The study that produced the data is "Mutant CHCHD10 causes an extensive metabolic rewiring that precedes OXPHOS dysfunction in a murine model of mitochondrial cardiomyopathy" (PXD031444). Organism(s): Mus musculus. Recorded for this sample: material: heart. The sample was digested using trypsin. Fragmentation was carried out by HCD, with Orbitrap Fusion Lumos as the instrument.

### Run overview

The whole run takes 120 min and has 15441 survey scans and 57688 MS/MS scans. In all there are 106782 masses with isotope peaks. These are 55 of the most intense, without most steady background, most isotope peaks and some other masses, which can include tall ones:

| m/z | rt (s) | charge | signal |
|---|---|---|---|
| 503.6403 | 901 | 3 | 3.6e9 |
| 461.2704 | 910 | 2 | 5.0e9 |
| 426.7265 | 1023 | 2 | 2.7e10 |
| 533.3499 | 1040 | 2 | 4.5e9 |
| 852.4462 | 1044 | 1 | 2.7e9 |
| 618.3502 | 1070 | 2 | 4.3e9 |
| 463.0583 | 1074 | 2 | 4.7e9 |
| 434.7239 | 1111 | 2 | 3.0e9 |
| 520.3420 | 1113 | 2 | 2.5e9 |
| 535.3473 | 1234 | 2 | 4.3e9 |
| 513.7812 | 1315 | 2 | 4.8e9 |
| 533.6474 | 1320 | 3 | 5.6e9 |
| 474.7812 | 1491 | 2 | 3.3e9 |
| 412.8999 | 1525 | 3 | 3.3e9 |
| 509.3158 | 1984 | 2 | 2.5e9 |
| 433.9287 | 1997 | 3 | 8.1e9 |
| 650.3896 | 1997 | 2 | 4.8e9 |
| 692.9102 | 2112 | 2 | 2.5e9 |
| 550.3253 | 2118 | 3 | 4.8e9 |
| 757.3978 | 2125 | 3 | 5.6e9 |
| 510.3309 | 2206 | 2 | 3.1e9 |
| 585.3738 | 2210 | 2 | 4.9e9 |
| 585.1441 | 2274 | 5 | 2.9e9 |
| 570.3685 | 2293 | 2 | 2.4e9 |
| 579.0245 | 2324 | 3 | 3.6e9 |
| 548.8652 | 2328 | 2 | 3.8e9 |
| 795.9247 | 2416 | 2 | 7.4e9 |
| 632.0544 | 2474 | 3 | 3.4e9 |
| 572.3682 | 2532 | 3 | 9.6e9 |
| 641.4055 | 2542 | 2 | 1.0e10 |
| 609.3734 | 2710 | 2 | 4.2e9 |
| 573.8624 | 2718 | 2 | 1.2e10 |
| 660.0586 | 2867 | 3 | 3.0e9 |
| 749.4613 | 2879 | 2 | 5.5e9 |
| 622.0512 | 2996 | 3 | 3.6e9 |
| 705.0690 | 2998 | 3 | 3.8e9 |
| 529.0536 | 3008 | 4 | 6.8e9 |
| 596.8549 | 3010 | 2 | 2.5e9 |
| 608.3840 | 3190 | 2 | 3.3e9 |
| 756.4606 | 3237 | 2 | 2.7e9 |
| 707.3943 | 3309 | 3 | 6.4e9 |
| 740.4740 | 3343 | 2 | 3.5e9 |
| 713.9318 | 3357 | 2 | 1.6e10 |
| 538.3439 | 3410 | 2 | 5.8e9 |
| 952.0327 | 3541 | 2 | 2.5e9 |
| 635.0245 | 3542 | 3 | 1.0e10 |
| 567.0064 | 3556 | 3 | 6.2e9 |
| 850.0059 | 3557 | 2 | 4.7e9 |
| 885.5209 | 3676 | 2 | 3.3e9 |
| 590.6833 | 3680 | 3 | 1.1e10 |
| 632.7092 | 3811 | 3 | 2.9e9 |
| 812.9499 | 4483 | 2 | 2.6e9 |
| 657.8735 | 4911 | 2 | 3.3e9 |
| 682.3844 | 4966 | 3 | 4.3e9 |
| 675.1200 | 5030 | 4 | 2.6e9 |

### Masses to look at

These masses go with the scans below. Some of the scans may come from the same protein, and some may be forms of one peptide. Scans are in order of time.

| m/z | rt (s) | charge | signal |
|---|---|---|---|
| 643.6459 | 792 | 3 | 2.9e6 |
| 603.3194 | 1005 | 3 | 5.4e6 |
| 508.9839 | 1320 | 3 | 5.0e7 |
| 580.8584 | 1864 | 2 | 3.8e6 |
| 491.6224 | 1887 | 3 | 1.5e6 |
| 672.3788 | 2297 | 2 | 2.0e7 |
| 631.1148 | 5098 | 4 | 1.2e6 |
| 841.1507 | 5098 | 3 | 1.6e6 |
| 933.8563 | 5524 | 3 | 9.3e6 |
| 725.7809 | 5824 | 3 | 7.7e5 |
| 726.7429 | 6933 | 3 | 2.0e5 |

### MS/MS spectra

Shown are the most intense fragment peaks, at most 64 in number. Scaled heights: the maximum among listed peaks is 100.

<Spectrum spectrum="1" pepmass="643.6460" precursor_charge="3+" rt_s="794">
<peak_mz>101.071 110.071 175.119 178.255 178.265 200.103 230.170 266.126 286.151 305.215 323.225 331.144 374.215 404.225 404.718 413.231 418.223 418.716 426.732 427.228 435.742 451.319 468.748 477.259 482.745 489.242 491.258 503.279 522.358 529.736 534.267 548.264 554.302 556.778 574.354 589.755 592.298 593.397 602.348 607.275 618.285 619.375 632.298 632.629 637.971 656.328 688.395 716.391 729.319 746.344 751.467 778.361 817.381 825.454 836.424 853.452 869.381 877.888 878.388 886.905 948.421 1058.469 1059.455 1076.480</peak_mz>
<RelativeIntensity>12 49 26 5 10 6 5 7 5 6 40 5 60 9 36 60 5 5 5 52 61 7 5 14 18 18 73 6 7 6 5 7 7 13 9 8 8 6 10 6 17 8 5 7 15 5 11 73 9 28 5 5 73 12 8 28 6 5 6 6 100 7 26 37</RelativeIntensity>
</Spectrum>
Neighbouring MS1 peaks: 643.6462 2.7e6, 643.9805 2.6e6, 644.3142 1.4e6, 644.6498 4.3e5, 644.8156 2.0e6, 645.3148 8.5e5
Proposed sequence: [TMTpro]-QSVN[Ammonia-loss]HQMAQEDAQR - low; or [TMTpro]-Q[Ammonia-loss]SVNHQMAQEDAQR - very low
Same sequence; the site is what is uncertain.
Source protein: Annexin A7 (Anxa7, Q07076), if the peptide is right
Peak annotations for the leading candidate: 175.119 (y1), 374.215 (y3), 489.242 (y4), 618.285 (y5), 746.344 (y6), 817.381 (y7), 948.421 (y8), 1076.480 (y9), 607.275 (y10^2), 619.375 (b3), 716.391 (b4), 853.452 (b5), 427.228 (b5^2), 491.258 (b6^2), 556.778 (b7^2), 592.298 (b8^2), 656.328 (b9^2), 778.361 (b11^2), 286.151 (y2-NH3), 729.319 (y6-NH3), 1058.469 (y9-H2O), 1059.455 (y9-NH3), 529.736 (y9-H2O^2), 503.279 (b2-NH3), 602.348 (b3-NH3), 836.424 (b5-NH3), 418.223 (b5-H2O^2), 418.716 (b5-NH3^2), 482.745 (b6-NH3^2), 548.264 (b7-NH3^2), 688.395 (a4), 825.454 (a5), 637.971 (prec-NH3^3), 200.103 (internal-AQ), 266.126 (internal-HQ), 331.144 (internal-QMA), 101.071 (Imm-Q), 110.071 (Imm-H), 305.215 (whole tag)

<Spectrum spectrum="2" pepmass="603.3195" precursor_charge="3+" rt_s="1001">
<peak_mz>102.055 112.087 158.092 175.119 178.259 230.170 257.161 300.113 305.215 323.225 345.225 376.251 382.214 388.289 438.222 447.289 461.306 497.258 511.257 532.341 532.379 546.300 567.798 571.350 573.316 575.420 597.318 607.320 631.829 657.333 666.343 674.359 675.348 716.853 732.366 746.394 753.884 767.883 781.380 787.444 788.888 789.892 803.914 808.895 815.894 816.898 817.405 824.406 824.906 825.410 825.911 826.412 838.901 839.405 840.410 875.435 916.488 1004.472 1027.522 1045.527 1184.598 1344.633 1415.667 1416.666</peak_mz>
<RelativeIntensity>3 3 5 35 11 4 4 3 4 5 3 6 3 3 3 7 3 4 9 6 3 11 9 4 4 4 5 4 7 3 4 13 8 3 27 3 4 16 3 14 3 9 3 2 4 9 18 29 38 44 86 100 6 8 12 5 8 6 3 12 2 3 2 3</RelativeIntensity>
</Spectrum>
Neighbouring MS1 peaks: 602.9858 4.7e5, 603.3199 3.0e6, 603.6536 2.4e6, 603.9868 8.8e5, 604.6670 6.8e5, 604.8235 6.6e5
Proposed sequence: [TMTpro]-AAC[Carbamidomethyl]REEIQSNAVR - very high
Source protein: Xin actin-binding repeat-containing protein 1 (Xirp1, O70373)
Peak annotations: 175.119 (y1), 345.225 (y3), 546.300 (y5), 674.359 (y6), 787.444 (y7), 916.488 (y8), 1045.527 (y9), 716.853 (y12^2), 376.251 (b1), 447.289 (b2), 607.320 (b3), 382.214 (b4^2), 511.257 (b6^2), 567.798 (b7^2), 631.829 (b8^2), 675.348 (b9^2), 732.366 (b10^2), 767.883 (b11^2), 158.092 (y1-NH3), 257.161 (y2-NH3), 657.333 (y6-NH3), 1027.522 (y9-H2O), 1184.598 (y10-NH3), 1344.633 (y11-NH3), 1415.667 (y12-NH3), 746.394 (b4-NH3), 875.435 (b5-NH3), 438.222 (b5-NH3^2), 1004.472 (b6-NH3), 666.343 (b9-H2O^2), 597.318 (prec-H2O^3), 102.055 (Imm-E), 112.087 (Imm-R-NH3), 305.215 (whole tag), 1416.666 (y12-NH3+i)

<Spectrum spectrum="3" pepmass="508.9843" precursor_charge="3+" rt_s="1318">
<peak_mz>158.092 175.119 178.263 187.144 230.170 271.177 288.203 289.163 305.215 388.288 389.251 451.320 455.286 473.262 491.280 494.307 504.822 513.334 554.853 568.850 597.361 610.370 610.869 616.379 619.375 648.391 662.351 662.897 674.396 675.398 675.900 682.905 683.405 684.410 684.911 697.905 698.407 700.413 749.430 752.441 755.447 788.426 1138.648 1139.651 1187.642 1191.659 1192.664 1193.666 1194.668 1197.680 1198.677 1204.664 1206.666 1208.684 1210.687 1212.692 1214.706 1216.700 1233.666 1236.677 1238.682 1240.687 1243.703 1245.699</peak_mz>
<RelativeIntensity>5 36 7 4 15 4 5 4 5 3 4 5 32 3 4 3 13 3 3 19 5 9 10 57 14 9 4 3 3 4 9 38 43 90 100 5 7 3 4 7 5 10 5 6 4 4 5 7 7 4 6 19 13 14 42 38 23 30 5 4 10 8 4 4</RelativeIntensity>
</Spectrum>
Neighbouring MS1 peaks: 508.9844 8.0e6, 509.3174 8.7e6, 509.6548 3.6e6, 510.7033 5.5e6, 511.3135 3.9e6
Proposed sequence: [TMTpro]-K[TMTpro]GDVQTIR - very high
Source protein: Xin actin-binding repeat-containing protein 1 (Xirp1, O70373)
Peak annotations: 175.119 (y1), 288.203 (y2), 389.251 (y3), 616.379 (y5), 788.426 (y7), 455.286 (b3^2), 504.822 (b4^2), 568.850 (b5^2), 619.375 (b6^2), 158.092 (y1-NH3), 271.177 (y2-NH3), 610.370 (b6-H2O^2), 305.215 (whole tag), 610.869 (b6-H2O^2+i)

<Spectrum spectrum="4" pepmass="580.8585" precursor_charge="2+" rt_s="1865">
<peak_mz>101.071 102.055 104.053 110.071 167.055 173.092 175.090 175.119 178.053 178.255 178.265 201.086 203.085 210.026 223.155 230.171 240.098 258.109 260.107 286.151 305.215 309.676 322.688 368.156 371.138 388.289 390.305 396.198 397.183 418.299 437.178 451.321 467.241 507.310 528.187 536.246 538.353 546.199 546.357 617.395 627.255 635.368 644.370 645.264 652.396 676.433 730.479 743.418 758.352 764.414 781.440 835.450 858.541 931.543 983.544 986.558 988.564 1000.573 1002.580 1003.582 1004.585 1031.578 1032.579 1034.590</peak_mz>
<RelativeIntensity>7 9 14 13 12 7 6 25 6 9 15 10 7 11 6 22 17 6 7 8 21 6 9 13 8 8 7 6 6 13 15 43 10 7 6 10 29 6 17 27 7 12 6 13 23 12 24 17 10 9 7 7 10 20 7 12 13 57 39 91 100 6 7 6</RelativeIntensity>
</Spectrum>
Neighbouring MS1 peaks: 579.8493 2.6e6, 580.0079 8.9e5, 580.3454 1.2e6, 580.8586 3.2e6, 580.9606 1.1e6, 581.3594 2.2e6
Proposed sequence: [TMTpro]-LQAIQQR - high
Source protein: Hypoxia-inducible factor 1-alpha inhibitor (Hif1an, Q8BLR9)
Peak annotations: 175.119 (y1), 743.418 (y6), 418.299 (b1), 546.357 (b2), 617.395 (b3), 730.479 (b4), 858.541 (b5), 286.151 (y2-NH3), 390.305 (a1), 101.071 (Imm-Q), 305.215 (whole tag)

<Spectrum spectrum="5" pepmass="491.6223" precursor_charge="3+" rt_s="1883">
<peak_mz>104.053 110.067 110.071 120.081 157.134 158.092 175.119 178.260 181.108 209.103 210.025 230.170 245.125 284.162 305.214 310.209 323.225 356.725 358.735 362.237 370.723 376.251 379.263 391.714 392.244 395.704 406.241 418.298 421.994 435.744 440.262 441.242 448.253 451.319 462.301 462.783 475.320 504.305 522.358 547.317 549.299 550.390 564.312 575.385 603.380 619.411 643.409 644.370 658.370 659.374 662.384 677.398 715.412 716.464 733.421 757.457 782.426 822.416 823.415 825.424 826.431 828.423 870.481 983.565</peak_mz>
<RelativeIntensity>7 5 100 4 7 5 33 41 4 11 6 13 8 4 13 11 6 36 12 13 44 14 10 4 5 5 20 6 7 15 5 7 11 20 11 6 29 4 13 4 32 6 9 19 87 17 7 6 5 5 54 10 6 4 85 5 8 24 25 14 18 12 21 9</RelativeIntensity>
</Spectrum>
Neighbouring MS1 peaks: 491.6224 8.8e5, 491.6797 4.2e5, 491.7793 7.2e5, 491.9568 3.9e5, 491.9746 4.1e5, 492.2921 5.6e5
Proposed sequence: [TMTpro]-GQLHALTSVSR - very high
Source protein: Xin actin-binding repeat-containing protein 1 (Xirp1, O70373)
Peak annotations: 175.119 (y1), 448.253 (y4), 549.299 (y5), 662.384 (y6), 733.421 (y7), 870.481 (y8), 435.744 (y8^2), 983.565 (y9), 362.237 (b1), 603.380 (b3), 370.723 (b4^2), 406.241 (b5^2), 462.783 (b6^2), 158.092 (y1-NH3), 245.125 (y2-NH3), 644.370 (y6-H2O), 715.412 (y7-H2O), 504.305 (b7-H2O^2), 462.301 (a2), 575.385 (a3), 181.108 (internal-HA-CO), 209.103 (internal-HA), 110.071 (Imm-H), 305.214 (whole tag)

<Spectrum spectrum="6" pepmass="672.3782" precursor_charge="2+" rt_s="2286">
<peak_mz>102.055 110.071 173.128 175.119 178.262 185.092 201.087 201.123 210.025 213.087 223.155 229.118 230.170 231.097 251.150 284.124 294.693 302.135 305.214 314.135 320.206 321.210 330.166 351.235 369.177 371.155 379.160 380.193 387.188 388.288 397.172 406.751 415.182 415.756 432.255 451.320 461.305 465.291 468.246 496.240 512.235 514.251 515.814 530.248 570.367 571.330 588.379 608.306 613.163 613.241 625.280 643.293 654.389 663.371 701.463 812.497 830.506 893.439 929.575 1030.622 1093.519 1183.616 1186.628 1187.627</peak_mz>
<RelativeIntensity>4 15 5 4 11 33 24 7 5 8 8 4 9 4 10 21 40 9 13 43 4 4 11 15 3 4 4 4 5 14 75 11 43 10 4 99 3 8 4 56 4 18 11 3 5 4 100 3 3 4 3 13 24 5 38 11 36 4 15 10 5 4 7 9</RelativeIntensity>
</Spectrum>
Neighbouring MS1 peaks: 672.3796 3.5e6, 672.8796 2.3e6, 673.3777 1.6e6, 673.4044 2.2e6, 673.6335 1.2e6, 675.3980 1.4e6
Proposed sequence: [Acetyl]-AAETVELHK[TMTpro] - very high
Source protein: SAP domain-containing ribonucleoprotein (Sarnp, Q9D1J3)
Peak annotations: 451.320 (y1), 588.379 (y2), 701.463 (y3), 830.506 (y4), 415.756 (y4^2), 929.575 (y5), 465.291 (y5^2), 1030.622 (y6), 515.814 (y6^2), 185.092 (b2), 314.135 (b3), 415.182 (b4), 514.251 (b5), 643.293 (b6), 893.439 (b8), 570.367 (y2-H2O), 812.497 (y4-H2O), 406.751 (y4-H2O^2), 571.330 (y7-H2O^2), 397.172 (b4-H2O), 496.240 (b5-H2O), 625.280 (b6-H2O), 387.188 (a4), 663.371 (prec-H2O^2), 173.128 (internal-TV-CO), 201.087 (internal-AE), 201.123 (internal-TV), 213.087 (internal-ET-H2O), 223.155 (internal-LH-CO), 229.118 (internal-VE), 231.097 (internal-ET), 251.150 (internal-LH), 284.124 (internal-AET-H2O), 302.135 (internal-AET), 330.166 (internal-ETV), 380.193 (internal-ELH), 102.055 (Imm-E), 110.071 (Imm-H), 305.214 (whole tag)

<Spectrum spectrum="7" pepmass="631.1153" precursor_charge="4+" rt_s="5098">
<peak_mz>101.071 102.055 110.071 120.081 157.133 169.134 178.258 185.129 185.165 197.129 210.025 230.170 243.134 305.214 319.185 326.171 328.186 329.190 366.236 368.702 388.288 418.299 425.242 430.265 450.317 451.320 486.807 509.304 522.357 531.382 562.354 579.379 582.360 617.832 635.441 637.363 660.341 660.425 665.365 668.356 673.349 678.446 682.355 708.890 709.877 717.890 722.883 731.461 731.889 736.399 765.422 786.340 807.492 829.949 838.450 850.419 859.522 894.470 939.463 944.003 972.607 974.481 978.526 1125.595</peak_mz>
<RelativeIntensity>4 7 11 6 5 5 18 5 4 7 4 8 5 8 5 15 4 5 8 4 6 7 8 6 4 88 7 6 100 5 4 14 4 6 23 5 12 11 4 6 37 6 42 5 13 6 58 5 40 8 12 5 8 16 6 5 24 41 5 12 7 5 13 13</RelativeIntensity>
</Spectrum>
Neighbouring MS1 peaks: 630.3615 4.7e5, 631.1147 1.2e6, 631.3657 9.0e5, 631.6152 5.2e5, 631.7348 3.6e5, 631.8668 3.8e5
Proposed sequence: [TMTpro]-TMQALEFHTVPVEVLAK[TMTpro] - very high
Source protein: Galectin-3-binding protein (Lgals3bp, Q07797)
Peak annotations: 451.320 (y1), 522.357 (y2), 635.441 (y3), 665.365 (b3), 736.399 (b4), 978.526 (b6), 1125.595 (b7), 682.355 (b9^2), 731.889 (b10^2), 829.949 (b12^2), 894.470 (b13^2), 944.003 (b14^2), 673.349 (b9-H2O^2), 722.883 (b10-H2O^2), 509.304 (a2), 637.363 (a3), 157.133 (internal-AL-CO), 169.134 (internal-VP-CO), 185.129 (internal-AL), 197.129 (internal-VP), 243.134 (internal-LE), 326.171 (internal-PVE), 328.186 (internal-VEV), 425.242 (internal-VPVE), 101.071 (Imm-Q), 102.055 (Imm-E), 110.071 (Imm-H), 120.081 (Imm-F), 305.214 (whole tag)

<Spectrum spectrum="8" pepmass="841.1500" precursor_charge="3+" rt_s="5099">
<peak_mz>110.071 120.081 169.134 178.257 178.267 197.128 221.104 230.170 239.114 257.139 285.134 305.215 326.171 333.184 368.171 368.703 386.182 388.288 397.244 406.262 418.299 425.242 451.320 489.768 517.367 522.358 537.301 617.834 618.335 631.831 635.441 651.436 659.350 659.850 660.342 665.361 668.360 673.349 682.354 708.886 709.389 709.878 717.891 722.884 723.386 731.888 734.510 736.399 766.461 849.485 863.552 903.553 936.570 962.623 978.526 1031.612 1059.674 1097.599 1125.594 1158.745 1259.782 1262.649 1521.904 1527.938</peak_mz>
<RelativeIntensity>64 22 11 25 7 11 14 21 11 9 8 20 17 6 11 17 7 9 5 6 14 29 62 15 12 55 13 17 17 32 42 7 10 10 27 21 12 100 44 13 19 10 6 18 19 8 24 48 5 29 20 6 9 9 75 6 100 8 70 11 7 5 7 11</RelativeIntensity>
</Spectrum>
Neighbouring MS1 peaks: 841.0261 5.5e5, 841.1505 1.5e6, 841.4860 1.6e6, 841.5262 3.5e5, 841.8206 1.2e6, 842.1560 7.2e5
Same neutral mass as scan 7, in a different charge state and at about the same time. Recurring here: scan 7's b4, b6, b7, b9^2, b10^2, y1, y2 and y3.
Proposed sequence: [TMTpro]-TMQALEFHTVPVEVLAK[TMTpro] - very high
Source protein: Galectin-3-binding protein (Lgals3bp, Q07797)
Peak annotations: 451.320 (y1), 522.358 (y2), 635.441 (y3), 734.510 (y4), 863.552 (y5), 962.623 (y6), 1059.674 (y7), 1158.745 (y8), 1259.782 (y9), 406.262 (b1), 537.301 (b2), 665.361 (b3), 736.399 (b4), 849.485 (b5), 978.526 (b6), 1125.594 (b7), 1262.649 (b8), 631.831 (b8^2), 682.354 (b9^2), 731.888 (b10^2), 673.349 (b9-H2O^2), 722.884 (b10-H2O^2), 1097.599 (a7), 169.134 (internal-VP-CO), 197.128 (internal-VP), 221.104 (internal-HT-H2O), 239.114 (internal-HT), 257.139 (internal-FH-CO), 285.134 (internal-FH), 326.171 (internal-PVE), 368.171 (internal-FHT-H2O), 386.182 (internal-FHT), 397.244 (internal-TVPV), 425.242 (internal-VPVE), 110.071 (Imm-H), 120.081 (Imm-F), 305.215 (whole tag), 723.386 (b10-H2O^2+i)

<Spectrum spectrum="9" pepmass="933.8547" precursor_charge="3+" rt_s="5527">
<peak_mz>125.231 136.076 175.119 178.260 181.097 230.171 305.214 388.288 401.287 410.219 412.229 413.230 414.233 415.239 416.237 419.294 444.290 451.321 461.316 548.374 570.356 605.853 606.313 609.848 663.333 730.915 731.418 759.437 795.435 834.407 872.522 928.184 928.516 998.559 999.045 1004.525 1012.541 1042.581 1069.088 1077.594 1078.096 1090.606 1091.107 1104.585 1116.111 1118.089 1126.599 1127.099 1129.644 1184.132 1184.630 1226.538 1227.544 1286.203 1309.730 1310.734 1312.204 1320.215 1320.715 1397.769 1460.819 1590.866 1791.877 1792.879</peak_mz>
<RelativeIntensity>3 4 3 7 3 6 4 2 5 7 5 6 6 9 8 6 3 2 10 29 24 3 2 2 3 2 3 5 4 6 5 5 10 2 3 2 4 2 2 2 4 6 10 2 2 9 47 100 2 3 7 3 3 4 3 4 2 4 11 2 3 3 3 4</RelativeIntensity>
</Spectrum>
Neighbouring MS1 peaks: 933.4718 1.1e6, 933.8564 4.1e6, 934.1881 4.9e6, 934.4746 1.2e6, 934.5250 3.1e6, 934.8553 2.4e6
Proposed sequence: [TMTpro]-EVEPQIPLHLEELGAAPDLRLR - very low
Source protein: Transmembrane channel-like protein 5 (Tmc5, Q32NZ6), if the peptide is right
Peak annotations: 175.119 (y1), 1460.819 (b10), 730.915 (b10^2), 795.435 (b11^2), 1012.541 (y18-NH3^2), 928.184 (prec-NH3^3), 731.418 (b10^2+i), 928.516 (prec-NH3^3+i)

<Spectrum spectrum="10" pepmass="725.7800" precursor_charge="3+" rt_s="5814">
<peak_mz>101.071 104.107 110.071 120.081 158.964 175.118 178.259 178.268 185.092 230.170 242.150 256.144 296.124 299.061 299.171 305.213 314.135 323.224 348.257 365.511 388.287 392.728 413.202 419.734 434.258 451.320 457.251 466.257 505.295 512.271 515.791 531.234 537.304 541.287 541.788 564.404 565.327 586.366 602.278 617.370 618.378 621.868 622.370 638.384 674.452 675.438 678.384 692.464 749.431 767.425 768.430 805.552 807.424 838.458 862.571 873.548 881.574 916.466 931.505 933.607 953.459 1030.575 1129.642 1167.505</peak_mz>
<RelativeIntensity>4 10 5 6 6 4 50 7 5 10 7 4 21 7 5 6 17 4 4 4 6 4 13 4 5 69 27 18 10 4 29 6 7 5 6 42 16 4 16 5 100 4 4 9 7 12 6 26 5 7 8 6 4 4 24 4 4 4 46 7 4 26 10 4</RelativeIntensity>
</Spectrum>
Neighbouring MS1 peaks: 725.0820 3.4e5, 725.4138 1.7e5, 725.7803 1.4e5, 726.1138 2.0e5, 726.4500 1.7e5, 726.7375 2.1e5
Proposed sequence: [TMTpro]-EAIPSEVVLAGIQLK[TMTpro] - very high
Source protein: Beta-gamma crystallin domain containing 3 (Crybg3, A0A338P6N4)
Peak annotations: 451.320 (y1), 564.404 (y2), 692.464 (y3), 805.552 (y4), 862.571 (y5), 933.607 (y6), 434.258 (b1), 505.295 (b2), 618.378 (b3), 931.505 (b6), 1030.575 (b7), 1129.642 (b8), 674.452 (y3-H2O), 675.438 (y3-NH3), 185.092 (internal-PS), 242.150 (internal-IQ), 296.124 (internal-PSE-H2O), 299.171 (internal-GIQ), 314.135 (internal-PSE), 413.202 (internal-PSEV), 512.271 (internal-PSEVV), 101.071 (Imm-Q), 305.213 (whole tag)

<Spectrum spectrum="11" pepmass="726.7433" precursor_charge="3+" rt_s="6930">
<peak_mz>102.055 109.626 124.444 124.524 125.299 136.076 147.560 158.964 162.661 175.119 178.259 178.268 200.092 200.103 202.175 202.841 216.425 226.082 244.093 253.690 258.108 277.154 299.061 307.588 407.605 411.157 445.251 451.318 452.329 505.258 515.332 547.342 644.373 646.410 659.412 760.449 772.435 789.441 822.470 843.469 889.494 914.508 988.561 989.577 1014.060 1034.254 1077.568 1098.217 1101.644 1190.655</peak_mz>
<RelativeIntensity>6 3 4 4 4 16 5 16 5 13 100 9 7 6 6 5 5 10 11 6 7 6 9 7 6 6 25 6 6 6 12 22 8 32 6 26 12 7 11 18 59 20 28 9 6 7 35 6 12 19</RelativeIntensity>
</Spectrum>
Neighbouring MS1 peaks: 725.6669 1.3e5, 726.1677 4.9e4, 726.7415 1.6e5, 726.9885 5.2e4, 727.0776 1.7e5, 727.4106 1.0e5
Proposed sequence: [TMTpro]-ELVNEVIYAAQENLIR - very high
Source protein: Beta-gamma crystallin domain containing 3 (Crybg3, A0A338P6N4)
Peak annotations: 175.119 (y1), 515.332 (y4), 644.373 (y5), 772.435 (y6), 843.469 (y7), 914.508 (y8), 1077.568 (y9), 1190.655 (y10), 547.342 (b2), 646.410 (b3), 760.449 (b4), 889.494 (b5), 988.561 (b6), 1101.644 (b7), 200.103 (internal-AQ), 226.082 (internal-NE-H2O), 244.093 (internal-NE), 258.108 (internal-QE), 277.154 (internal-IY), 102.055 (Imm-E), 136.076 (Imm-Y)

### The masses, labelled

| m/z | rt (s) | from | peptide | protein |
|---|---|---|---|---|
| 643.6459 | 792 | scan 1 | [TMTpro]-QSVN[Ammonia-loss]HQMAQEDAQR (uncertain) | Anxa7, if the peptide is right |
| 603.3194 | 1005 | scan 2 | [TMTpro]-AAC[Carbamidomethyl]REEIQSNAVR | Xirp1 |
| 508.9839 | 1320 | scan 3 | [TMTpro]-K[TMTpro]GDVQTIR | Xirp1 |
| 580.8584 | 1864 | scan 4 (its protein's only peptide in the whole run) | [TMTpro]-LQAIQQR | Hif1an (rests on one peptide) |
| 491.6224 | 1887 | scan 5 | [TMTpro]-GQLHALTSVSR | Xirp1 |
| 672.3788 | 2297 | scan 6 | [Acetyl]-AAETVELHK[TMTpro] | Sarnp |
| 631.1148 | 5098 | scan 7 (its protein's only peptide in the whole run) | [TMTpro]-TMQALEFHTVPVEVLAK[TMTpro] | Lgals3bp (rests on one peptide) |
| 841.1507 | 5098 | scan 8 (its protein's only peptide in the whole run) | [TMTpro]-TMQALEFHTVPVEVLAK[TMTpro] | Lgals3bp (rests on one peptide) |
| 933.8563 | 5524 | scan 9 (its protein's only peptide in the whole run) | [TMTpro]-EVEPQIPLHLEELGAAPDLRLR (only a guess) | Tmc5, if the peptide is right (rests on one peptide) |
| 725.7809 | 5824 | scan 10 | [TMTpro]-EAIPSEVVLAGIQLK[TMTpro] | Crybg3 |
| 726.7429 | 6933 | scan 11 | [TMTpro]-ELVNEVIYAAQENLIR | Crybg3 |

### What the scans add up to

- Scans 2, 3 and 5: 3 peptides of Xin actin-binding repeat-containing protein 1 (Xirp1, O70373). These scans cover residues 255-267, 495-505 and 592-599 of its 1129 residues.
- Scans 10 and 11: 2 peptides of Beta-gamma crystallin domain containing 3 (Crybg3, A0A338P6N4). These scans cover residues 1223-1237 and 1287-1302 of its 2952 residues.